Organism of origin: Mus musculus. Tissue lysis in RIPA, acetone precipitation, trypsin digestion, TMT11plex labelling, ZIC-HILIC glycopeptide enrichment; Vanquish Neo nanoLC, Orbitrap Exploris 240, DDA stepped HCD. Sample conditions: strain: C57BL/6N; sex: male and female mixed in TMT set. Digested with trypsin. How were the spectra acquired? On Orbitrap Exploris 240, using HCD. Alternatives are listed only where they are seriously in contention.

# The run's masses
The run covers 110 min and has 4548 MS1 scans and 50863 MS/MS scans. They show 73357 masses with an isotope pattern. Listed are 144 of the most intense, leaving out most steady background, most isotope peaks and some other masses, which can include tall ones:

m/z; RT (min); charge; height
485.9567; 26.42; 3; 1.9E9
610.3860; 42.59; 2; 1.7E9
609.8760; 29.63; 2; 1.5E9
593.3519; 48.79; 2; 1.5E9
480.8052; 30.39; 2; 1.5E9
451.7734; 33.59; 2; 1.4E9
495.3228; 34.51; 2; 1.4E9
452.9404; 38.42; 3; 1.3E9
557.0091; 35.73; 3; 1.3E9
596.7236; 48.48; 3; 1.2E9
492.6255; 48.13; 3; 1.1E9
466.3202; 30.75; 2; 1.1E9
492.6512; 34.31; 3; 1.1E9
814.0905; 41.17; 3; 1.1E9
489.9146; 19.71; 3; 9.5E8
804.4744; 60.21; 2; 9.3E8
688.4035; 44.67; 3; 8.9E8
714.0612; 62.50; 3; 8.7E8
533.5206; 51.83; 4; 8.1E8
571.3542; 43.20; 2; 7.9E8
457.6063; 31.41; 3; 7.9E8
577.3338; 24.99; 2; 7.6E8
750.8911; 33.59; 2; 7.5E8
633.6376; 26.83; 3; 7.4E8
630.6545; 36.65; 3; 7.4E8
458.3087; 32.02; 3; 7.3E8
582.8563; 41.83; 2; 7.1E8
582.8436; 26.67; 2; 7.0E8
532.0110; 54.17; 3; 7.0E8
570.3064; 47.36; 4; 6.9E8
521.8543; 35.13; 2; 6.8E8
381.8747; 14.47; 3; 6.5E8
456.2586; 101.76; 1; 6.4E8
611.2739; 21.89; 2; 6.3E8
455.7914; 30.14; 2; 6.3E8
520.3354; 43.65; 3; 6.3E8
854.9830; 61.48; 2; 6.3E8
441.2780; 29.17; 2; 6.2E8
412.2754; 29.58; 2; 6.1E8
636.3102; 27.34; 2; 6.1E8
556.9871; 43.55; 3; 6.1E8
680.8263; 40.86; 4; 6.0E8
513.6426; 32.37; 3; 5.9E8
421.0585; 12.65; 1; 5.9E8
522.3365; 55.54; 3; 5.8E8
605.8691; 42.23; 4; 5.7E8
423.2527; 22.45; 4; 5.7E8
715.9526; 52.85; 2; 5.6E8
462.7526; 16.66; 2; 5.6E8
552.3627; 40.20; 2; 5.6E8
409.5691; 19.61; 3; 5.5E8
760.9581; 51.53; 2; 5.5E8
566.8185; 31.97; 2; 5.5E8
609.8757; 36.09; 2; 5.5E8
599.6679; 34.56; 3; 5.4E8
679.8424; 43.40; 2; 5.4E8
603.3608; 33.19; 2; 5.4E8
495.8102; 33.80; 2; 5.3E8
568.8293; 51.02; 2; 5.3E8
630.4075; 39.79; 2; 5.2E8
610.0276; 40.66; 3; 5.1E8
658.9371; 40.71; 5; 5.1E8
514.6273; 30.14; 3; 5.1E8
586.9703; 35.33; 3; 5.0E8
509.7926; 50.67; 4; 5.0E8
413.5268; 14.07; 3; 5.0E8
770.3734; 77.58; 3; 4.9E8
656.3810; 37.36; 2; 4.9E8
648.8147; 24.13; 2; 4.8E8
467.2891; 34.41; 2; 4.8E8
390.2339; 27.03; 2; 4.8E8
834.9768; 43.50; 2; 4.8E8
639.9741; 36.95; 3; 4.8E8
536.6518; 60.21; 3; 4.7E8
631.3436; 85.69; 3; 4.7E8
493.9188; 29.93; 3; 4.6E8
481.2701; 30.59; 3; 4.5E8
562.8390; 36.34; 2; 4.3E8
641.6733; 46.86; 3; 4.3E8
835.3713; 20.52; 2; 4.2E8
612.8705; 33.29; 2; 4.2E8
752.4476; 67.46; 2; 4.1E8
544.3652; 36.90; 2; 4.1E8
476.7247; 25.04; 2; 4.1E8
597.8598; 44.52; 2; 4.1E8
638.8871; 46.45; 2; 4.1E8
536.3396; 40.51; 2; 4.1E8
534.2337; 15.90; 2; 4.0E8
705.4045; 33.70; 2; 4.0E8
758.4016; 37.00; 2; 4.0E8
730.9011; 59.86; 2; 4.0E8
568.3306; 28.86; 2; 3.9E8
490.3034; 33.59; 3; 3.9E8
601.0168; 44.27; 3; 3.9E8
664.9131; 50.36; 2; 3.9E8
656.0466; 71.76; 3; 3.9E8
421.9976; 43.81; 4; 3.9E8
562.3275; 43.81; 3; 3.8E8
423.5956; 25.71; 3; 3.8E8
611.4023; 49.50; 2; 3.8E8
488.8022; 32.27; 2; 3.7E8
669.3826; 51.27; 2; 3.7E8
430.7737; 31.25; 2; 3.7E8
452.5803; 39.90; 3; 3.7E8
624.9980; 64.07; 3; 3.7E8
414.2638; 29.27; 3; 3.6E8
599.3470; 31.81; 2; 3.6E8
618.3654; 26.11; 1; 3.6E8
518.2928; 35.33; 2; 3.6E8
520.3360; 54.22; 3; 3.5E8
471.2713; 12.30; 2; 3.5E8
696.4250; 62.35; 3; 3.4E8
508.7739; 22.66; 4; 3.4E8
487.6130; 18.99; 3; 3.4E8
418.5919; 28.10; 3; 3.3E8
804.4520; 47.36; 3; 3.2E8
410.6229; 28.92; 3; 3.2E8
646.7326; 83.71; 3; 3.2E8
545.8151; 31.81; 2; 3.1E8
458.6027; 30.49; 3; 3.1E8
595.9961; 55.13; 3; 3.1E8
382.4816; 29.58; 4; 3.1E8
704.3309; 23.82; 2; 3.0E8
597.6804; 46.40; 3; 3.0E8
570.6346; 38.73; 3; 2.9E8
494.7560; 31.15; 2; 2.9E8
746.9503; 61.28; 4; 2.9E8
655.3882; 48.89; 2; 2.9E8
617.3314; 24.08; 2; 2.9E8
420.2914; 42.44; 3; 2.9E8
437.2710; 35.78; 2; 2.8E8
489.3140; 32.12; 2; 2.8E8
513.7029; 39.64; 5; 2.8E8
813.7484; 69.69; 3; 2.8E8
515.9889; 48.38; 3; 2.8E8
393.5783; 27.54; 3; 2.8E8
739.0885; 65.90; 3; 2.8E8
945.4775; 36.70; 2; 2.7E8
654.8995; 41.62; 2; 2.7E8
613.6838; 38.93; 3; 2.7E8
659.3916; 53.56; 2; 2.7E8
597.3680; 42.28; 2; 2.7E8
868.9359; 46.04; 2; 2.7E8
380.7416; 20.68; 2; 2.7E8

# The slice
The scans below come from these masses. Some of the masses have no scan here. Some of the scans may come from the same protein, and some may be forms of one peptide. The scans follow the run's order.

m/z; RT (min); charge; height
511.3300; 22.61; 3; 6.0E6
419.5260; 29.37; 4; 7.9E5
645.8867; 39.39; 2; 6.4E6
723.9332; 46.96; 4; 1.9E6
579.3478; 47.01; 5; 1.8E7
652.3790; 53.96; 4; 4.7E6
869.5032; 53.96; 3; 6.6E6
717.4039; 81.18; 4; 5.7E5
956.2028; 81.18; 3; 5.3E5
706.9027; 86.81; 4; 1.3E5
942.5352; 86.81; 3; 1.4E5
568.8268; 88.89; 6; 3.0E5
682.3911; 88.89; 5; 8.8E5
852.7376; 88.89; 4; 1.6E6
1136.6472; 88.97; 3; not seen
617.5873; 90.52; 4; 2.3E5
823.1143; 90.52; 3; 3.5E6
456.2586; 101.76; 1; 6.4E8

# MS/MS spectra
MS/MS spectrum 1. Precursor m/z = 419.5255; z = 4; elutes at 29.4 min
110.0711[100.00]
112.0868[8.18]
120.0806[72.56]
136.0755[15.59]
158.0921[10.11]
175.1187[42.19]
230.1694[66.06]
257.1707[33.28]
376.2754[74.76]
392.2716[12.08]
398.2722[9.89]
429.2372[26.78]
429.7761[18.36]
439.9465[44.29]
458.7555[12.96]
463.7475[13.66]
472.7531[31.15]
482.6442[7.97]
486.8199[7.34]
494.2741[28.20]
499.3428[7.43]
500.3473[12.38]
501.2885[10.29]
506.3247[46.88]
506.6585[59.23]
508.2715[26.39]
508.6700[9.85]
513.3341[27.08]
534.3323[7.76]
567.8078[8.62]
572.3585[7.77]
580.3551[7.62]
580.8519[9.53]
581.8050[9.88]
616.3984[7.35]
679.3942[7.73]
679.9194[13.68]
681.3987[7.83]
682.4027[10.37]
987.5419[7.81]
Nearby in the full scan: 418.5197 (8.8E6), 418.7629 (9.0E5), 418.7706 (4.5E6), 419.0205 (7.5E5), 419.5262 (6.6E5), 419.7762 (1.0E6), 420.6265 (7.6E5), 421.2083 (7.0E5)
Proposed peptide: (tmt)-VGDK(tmt)IATRK(tmt) (strong)
Source protein: Transketolase (Tkt, P40142)
Explained peaks: 376.2754: y1, 230.1694: tag ion, 429.7761: b4++, 392.2716: y6+++, 501.2885: b3, 112.0868: R-NH3 immonium, 572.3585: b7++, 616.3984: y3-NH3

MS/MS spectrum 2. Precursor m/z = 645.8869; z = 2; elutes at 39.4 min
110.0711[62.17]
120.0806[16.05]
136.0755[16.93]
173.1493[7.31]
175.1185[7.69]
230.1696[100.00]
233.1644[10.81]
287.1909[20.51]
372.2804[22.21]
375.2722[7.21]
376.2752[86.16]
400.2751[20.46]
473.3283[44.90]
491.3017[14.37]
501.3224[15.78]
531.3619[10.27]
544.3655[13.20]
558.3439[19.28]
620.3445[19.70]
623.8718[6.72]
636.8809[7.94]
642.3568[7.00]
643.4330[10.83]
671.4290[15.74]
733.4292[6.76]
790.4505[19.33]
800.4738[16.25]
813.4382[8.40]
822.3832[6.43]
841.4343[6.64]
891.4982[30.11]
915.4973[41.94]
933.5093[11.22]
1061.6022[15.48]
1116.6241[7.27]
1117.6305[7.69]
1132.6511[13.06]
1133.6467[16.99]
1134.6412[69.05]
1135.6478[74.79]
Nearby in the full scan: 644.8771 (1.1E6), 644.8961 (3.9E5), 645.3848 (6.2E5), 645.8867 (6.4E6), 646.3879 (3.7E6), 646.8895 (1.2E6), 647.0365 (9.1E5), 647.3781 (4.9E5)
Proposed peptide: (tmt)-GITGIEDK(tmt) (very strong)
Source protein: Transketolase (Tkt, P40142)
Explained peaks: 230.1696: tag ion, 376.2752: y1, 473.3283: a3, 915.4973: b7, 891.4982: y6, 372.2804: a2, 287.1909: b1, 400.2751: b2, 620.3445: y3, 790.4505: y5, 558.3439: b4, 800.4738: b6, 501.3224: b3, 671.4290: b5, 491.3017: y2, 643.4330: a5, 636.8809: precursor-H2O++, 733.4292: y4

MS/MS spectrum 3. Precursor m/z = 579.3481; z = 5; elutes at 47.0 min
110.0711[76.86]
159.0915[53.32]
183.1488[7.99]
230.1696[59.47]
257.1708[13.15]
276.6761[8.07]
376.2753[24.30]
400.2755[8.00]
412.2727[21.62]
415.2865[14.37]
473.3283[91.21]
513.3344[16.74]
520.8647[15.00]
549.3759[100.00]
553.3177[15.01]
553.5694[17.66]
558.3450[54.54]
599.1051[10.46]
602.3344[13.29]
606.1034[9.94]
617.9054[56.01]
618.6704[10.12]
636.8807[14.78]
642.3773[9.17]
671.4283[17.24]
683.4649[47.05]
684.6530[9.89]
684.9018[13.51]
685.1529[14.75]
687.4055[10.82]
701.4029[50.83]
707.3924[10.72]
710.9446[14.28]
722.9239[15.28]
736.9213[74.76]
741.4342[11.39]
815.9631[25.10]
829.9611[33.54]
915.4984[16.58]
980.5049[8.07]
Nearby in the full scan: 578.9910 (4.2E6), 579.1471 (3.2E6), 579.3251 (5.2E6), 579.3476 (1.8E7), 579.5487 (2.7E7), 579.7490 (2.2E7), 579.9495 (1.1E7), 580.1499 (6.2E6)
Against scan 2, this peptide measures about 1601.94 Da heavier. Shared peaks include scan 2's b2, b4, b5, b7 and y1.
Proposed peptide: (tmt)-GITGIEDK(tmt)EAWHGK(tmt)PLPK(tmt) (very strong)
Source protein: Transketolase (Tkt, P40142)
Explained peaks: 549.3759: y6++, 473.3283: y2, 110.0711: H immonium, 736.9213: b10++, 230.1696: tag ion, 617.9054: y7++, 558.3450: b4, 159.0915: W immonium, 701.4029: b9++, 683.4649: y4, 829.9611: b11++, 376.2753: y1, 412.2727: y7+++, 671.4283: b5, 915.4984: b7, 520.8647: y5++, 636.8807: b8++, 415.2865: internal GK(tmt), 710.9446: y8++, 602.3344: internal EDK(tmt), 741.4342: y13+++, 400.2755: b2

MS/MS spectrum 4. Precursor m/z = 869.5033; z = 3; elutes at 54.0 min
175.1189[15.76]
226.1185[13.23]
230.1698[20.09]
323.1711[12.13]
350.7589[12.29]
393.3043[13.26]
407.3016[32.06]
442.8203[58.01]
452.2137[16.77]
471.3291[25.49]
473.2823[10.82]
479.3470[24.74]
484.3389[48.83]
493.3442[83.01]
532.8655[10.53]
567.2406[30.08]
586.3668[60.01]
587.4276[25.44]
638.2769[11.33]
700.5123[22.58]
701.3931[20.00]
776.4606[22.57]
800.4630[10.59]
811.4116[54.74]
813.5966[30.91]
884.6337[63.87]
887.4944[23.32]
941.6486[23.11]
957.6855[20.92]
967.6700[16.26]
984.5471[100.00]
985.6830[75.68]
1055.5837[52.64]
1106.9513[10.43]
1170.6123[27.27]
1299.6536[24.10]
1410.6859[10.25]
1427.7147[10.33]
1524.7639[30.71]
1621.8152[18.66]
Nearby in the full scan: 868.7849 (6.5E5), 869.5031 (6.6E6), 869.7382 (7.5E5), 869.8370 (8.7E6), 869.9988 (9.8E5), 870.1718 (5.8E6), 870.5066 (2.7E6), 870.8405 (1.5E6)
Proposed peptide: (tmt)-K(tmt)ILATPPQEDAPSVDIANIR (very strong)
Source protein: Transketolase (Tkt, P40142)
Explained peaks: 984.5471: y9, 493.3442: b5++, 985.6830: b5, 884.6337: b4, 586.3668: y5, 442.8203: b4++, 811.4116: y15++, 1055.5837: y10, 484.3389: b5-H2O++, 407.3016: b3++, 813.5966: b3, 1524.7639: y14, 567.2406: internal PPQED, 1170.6123: y11, 587.4276: b1, 1299.6536: y12, 887.4944: y8, 700.5123: b2, 776.4606: b10++, 957.6855: a5, 230.1698: tag ion, 701.3931: y6, 1621.8152: y15, 452.2137: internal PPQE, 967.6700: b5-H2O, 175.1189: y1, 226.1185: internal PQ, 350.7589: b2++, 323.1711: internal PPQ, 638.2769: internal PPQEDA, 473.2823: y4, 800.4630: y7, 532.8655: b6-H2O++, 1427.7147: y13, 1410.6859: y13-NH3

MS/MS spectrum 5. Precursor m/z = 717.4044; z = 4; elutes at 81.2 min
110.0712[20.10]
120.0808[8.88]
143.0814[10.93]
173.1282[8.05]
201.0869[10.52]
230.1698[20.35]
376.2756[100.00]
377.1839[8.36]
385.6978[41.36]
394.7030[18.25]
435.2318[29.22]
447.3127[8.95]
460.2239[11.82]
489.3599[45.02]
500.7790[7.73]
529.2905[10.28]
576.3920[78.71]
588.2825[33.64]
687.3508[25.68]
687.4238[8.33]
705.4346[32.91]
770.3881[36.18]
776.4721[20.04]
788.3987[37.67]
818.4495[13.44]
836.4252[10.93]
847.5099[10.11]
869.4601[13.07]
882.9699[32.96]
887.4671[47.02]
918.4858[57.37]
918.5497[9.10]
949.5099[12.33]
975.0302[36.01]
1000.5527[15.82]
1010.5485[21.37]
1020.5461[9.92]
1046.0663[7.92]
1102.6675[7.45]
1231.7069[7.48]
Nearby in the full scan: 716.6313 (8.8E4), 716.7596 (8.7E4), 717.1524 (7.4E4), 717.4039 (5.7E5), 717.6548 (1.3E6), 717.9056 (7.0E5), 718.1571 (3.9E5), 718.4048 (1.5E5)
Proposed peptide: (tmt)-DDQVTVIGAGVTLHEALAAAESLK(tmt) (very strong)
Source protein: Transketolase (Tkt, P40142)
Explained peaks: 376.2756: y1, 576.3920: y3, 918.4858: b16++, 887.4671: b6, 489.3599: y2, 788.3987: b5, 770.3881: b5-H2O, 975.0302: b17++, 588.2825: b3, 882.9699: b15++, 705.4346: y4, 687.3508: b4, 1010.5485: b18++, 230.1698: tag ion, 110.0712: H immonium, 776.4721: y5, 1000.5527: b7, 818.4495: b14++, 869.4601: b6-H2O, 460.2239: b2, 143.0814: internal AA, 201.0869: internal EA, 847.5099: y6, 918.5497: y7, 687.4238: y4-H2O, 1046.0663: b19++, 1231.7069: y10, 1102.6675: y9

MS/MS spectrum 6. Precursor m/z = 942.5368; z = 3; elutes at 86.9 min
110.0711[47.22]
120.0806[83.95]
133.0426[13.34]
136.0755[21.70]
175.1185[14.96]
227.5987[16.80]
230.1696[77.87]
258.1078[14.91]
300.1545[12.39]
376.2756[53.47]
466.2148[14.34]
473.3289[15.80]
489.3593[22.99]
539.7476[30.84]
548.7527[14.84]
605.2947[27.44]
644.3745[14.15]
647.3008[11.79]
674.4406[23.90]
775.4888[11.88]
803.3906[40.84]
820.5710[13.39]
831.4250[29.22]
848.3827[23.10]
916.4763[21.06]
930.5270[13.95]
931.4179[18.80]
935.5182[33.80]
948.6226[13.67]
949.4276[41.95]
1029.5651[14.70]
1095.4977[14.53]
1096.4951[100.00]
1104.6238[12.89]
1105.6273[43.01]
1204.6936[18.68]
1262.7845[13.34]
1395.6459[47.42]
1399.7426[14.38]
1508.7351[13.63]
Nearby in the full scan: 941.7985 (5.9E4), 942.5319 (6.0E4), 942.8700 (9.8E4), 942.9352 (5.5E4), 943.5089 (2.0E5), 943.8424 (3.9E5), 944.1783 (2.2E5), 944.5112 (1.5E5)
Proposed peptide: (tmt)-NMAEQIIQEIYSQVQSK(tmt)K(tmt) at M+1 (strong)
Source protein: Transketolase (Tkt, P40142)
Explained peaks: 230.1696: tag ion, 376.2756: y1, 803.3906: b5, 136.0755: Y immonium, 916.4763: b6, 1029.5651: b7, 1399.7426: b10, 948.6226: y4, 820.5710: y3, 1262.7845: y7

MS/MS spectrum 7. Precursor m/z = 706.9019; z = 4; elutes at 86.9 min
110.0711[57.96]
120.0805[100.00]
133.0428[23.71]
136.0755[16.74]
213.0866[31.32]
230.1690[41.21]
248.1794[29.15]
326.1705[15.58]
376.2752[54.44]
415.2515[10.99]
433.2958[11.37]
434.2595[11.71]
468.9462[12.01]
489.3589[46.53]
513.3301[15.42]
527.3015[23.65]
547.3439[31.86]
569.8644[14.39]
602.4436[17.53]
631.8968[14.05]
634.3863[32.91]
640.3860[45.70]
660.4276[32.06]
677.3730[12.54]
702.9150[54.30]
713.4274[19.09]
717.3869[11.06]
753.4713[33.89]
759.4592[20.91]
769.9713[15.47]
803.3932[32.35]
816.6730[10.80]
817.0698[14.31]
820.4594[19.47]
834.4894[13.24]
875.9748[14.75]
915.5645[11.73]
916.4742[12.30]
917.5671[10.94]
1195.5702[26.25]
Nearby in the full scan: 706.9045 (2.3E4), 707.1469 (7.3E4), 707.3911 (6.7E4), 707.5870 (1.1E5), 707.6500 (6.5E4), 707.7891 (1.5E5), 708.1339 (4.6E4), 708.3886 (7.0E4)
Proposed peptide: (tmt)-NMAEQIIQEIYSQVQSK(tmt)K(tmt) (strong)
Source protein: Transketolase (Tkt, P40142)
Explained peaks: 376.2752: y1, 230.1690: tag ion, 803.3932: b5, 713.4274: y8++, 136.0755: Y immonium, 769.9713: y9++, 631.8968: y7++, 834.4894: y10++, 916.4742: b6

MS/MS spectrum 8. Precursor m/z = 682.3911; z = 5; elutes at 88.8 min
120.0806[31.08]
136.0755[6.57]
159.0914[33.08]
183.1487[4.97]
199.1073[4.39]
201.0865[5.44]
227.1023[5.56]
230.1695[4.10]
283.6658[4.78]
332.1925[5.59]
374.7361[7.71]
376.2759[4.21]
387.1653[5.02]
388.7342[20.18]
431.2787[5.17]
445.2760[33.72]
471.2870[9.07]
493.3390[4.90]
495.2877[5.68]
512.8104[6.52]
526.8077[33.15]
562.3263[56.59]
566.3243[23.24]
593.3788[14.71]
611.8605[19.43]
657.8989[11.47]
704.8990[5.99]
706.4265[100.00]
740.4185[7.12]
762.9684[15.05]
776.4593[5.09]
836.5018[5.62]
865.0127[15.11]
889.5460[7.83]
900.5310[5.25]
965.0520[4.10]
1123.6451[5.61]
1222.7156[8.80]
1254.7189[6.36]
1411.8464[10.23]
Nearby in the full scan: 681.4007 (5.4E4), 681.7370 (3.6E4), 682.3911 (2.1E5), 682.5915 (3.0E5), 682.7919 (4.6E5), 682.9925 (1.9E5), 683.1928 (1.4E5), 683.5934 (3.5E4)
Proposed peptide: (tmt)-GHAAPILYAVWAEAGFLPEAELLNLRK(tmt) (very strong)
Source protein: Transketolase (Tkt, P40142)
Explained peaks: 706.4265: y10++, 562.3263: b9++, 445.2760: b7++, 526.8077: b8++, 159.0914: W immonium, 120.0806: F immonium, 566.3243: b4, 388.7342: b6++, 611.8605: b10++, 865.0127: y13++, 762.9684: y11++, 593.3788: y8++, 657.8989: y9++, 1411.8464: y10, 471.2870: y10+++, 1222.7156: b10, 889.5460: b7, 740.4185: b12++, 136.0755: Y immonium, 704.8990: b11++, 495.2877: b3, 836.5018: y12++, 1123.6451: b9, 332.1925: b5++, 227.1023: internal PE, 201.0865: internal AE, 900.5310: y14++, 776.4593: b6, 387.1653: internal WAE, 493.3390: y6++, 283.6658: b4++, 199.1073: internal PE-CO, 376.2759: y1, 230.1695: tag ion, 965.0520: y15++

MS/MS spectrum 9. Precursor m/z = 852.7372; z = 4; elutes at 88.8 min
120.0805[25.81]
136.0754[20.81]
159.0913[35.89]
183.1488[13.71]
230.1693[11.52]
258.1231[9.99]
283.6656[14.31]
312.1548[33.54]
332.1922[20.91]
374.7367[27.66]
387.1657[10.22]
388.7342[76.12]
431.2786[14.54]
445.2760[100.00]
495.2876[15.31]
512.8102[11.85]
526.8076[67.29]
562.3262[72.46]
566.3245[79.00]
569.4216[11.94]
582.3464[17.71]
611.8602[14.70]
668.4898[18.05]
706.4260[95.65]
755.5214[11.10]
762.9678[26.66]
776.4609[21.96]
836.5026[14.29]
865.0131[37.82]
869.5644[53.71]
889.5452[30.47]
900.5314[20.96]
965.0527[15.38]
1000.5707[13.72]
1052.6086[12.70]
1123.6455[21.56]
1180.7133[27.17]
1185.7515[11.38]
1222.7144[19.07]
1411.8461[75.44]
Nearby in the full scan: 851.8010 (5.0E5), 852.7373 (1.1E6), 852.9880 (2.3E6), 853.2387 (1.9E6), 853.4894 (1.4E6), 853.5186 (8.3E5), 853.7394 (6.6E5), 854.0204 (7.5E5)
Same neutral mass as scan 8, at another charge and at about the same time. Recurring here: scan 8's b10++, y10, y10++, y11++, y12++, y13++, y14++ and y15++.
Proposed peptide: (tmt)-GHAAPILYAVWAEAGFLPEAELLNLRK(tmt) (very strong)
Source protein: Transketolase (Tkt, P40142)
Explained peaks: 445.2760: b7++, 706.4260: y10++, 566.3245: b4, 388.7342: b6++, 1411.8461: y10, 562.3262: b9++, 526.8076: b8++, 865.0131: y13++, 159.0913: W immonium, 889.5452: b7, 762.9678: y11++, 120.0805: F immonium, 776.4609: b6, 1123.6455: b9, 900.5314: y14++, 332.1922: b5++, 136.0754: Y immonium, 1222.7144: b10, 965.0527: y15++, 495.2876: b3, 611.8602: b10++, 283.6656: b4++, 836.5026: y12++, 1000.5707: y16++, 1052.6086: b8, 230.1693: tag ion, 1185.7515: y8, 387.1657: internal WAE, 258.1231: internal WA

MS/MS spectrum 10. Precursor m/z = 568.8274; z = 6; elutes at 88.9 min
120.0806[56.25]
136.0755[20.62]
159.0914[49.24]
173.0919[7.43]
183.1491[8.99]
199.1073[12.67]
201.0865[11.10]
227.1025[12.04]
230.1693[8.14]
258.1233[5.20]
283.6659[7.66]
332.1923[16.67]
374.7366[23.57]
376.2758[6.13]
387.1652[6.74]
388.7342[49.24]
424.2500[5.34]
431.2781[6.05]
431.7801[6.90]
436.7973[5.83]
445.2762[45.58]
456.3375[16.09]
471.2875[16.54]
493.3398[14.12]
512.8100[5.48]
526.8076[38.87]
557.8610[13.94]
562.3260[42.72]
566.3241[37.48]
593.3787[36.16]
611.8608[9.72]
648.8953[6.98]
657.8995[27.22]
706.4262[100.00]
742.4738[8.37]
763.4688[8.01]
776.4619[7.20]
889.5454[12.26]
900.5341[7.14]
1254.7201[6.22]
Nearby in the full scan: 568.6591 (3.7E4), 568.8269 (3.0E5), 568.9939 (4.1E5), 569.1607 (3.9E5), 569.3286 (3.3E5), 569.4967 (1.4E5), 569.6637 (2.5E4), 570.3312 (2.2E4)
The same neutral mass as scan 9, in a different charge state and at about the same time. The peaks in common include that scan's b6++, b7, b7++, b8++, b9++, b10++, y10++ and y14++.
Proposed peptide: (tmt)-GHAAPILYAVWAEAGFLPEAELLNLRK(tmt) (very strong)
Source protein: Transketolase (Tkt, P40142)
Explained peaks: 706.4262: y10++, 120.0806: F immonium, 159.0914: W immonium, 388.7342: b6++, 445.2762: b7++, 562.3260: b9++, 526.8076: b8++, 566.3241: b4, 593.3787: y8++, 657.8995: y9++, 136.0755: Y immonium, 332.1923: b5++, 471.2875: y10+++, 493.3398: y6++, 557.8610: y7++, 199.1073: internal PE-CO, 889.5454: b7, 227.1025: internal PE, 201.0865: internal AE, 611.8608: b10++, 742.4738: y4-NH3, 230.1693: tag ion, 283.6659: b4++, 173.0919: internal AE-CO, 776.4619: b6, 900.5341: y14++, 648.8953: y9-H2O++, 387.1652: internal WAE, 376.2758: y1, 436.7973: y5++, 424.2500: b2, 258.1233: internal WA

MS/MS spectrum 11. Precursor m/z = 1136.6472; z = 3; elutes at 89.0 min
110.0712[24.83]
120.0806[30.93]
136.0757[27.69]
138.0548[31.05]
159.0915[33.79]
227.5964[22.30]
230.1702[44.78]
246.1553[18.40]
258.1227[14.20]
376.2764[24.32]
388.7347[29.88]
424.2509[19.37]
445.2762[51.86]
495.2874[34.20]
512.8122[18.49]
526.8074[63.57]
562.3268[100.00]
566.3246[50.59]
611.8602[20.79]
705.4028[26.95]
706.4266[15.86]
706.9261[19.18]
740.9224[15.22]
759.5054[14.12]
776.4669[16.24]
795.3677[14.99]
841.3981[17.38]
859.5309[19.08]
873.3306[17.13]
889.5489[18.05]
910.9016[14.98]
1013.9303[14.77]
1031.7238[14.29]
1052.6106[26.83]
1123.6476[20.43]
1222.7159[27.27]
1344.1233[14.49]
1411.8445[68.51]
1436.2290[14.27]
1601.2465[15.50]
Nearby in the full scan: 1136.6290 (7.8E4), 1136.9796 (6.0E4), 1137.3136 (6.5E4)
The same neutral mass as scan 9, in a different charge state and at about the same time. The peaks in common include that scan's b8, b8++, b9, b9++, b10, b10++, y10 and y10++.
Proposed peptide: (tmt)-GHAAPILYAVWAEAGFLPEAELLNLRK(tmt) (strong)
Source protein: Transketolase (Tkt, P40142)
Explained peaks: 562.3268: b9++, 1411.8445: y10, 526.8074: b8++, 445.2762: b7++, 566.3246: b4, 230.1702: tag ion, 495.2874: b3, 159.0915: W immonium, 120.0806: F immonium, 388.7347: b6++, 136.0757: Y immonium, 1222.7159: b10, 1052.6106: b8, 110.0712: H immonium, 376.2764: y1, 611.8602: b10++, 1123.6476: b9, 424.2509: b2, 706.9261: y10++ isotope, 889.5489: b7, 776.4669: b6, 706.4266: y10++, 258.1227: internal WA, 759.5054: y4

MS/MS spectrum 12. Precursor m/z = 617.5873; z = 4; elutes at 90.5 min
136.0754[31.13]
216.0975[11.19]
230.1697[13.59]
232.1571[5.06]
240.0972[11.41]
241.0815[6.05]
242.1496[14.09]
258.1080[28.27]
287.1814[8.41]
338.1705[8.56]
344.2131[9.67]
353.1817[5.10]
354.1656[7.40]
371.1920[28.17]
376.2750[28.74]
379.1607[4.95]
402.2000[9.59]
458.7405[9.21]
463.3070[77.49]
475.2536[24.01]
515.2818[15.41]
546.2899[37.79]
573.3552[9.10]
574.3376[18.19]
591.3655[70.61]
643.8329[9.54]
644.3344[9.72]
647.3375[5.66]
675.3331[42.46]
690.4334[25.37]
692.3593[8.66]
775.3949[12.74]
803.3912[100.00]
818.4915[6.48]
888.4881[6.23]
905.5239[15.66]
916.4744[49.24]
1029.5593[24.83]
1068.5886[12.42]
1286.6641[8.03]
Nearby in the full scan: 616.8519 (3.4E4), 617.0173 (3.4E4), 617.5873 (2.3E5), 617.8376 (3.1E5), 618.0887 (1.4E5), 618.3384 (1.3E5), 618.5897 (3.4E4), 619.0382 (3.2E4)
Against scan 7, the neutral mass is about 357.26 Da lighter. The peaks in common include that scan's b5, b6 and y1.
Proposed peptide: (tmt)-NMAEQIIQEIYSQVQSK(tmt) (very strong)
Source protein: Transketolase (Tkt, P40142)
Explained peaks: 803.3912: b5, 463.3070: y2, 591.3655: y3, 916.4744: b6, 675.3331: b4, 546.2899: b3, 136.0754: Y immonium, 376.2750: y1, 258.1080: internal EQ, 371.1920: internal EQI, 690.4334: y4, 1029.5593: b7, 475.2536: b2, 574.3376: y3-NH3, 905.5239: y6, 242.1496: internal QI, 230.1697: tag ion, 775.3949: a5, 1068.5886: y7, 240.0972: internal EQ-H2O, 216.0975: internal SQ, 344.2131: b1, 573.3552: y3-H2O, 287.1814: y3-H2O++, 1286.6641: b9, 818.4915: y5, 647.3375: a4, 353.1817: internal EQI-H2O, 232.1571: y2++, 379.1607: internal YSQ

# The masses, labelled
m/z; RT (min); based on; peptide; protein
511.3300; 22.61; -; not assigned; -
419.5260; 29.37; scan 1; (tmt)-VGDK(tmt)IATRK(tmt); Tkt
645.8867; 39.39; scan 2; (tmt)-GITGIEDK(tmt); Tkt
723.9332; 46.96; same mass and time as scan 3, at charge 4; (tmt)-GITGIEDK(tmt)EAWHGK(tmt)PLPK(tmt); Tkt
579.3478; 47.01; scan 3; (tmt)-GITGIEDK(tmt)EAWHGK(tmt)PLPK(tmt); Tkt
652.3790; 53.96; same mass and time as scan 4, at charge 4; (tmt)-K(tmt)ILATPPQEDAPSVDIANIR; Tkt
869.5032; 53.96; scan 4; (tmt)-K(tmt)ILATPPQEDAPSVDIANIR; Tkt
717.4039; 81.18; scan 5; (tmt)-DDQVTVIGAGVTLHEALAAAESLK(tmt); Tkt
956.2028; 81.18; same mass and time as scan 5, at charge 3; (tmt)-DDQVTVIGAGVTLHEALAAAESLK(tmt); Tkt
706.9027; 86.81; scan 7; (tmt)-NMAEQIIQEIYSQVQSK(tmt)K(tmt); Tkt
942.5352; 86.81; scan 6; (tmt)-NMAEQIIQEIYSQVQSK(tmt)K(tmt) at M+1; Tkt
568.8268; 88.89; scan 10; (tmt)-GHAAPILYAVWAEAGFLPEAELLNLRK(tmt); Tkt
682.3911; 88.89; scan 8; (tmt)-GHAAPILYAVWAEAGFLPEAELLNLRK(tmt); Tkt
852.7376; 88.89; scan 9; (tmt)-GHAAPILYAVWAEAGFLPEAELLNLRK(tmt); Tkt
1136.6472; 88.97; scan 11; (tmt)-GHAAPILYAVWAEAGFLPEAELLNLRK(tmt); Tkt
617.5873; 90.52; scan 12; (tmt)-NMAEQIIQEIYSQVQSK(tmt); Tkt
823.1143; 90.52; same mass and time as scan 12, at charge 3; (tmt)-NMAEQIIQEIYSQVQSK(tmt); Tkt
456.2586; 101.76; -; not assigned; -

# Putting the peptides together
- Scans 1, 2, 3, 4, 5, 6, 7, 8, 9, 10, 11 and 12: 8 peptides of Transketolase (Tkt, P40142). These scans cover residues 76-102, 247-302, 311-319 and 500-523 of its 623 residues.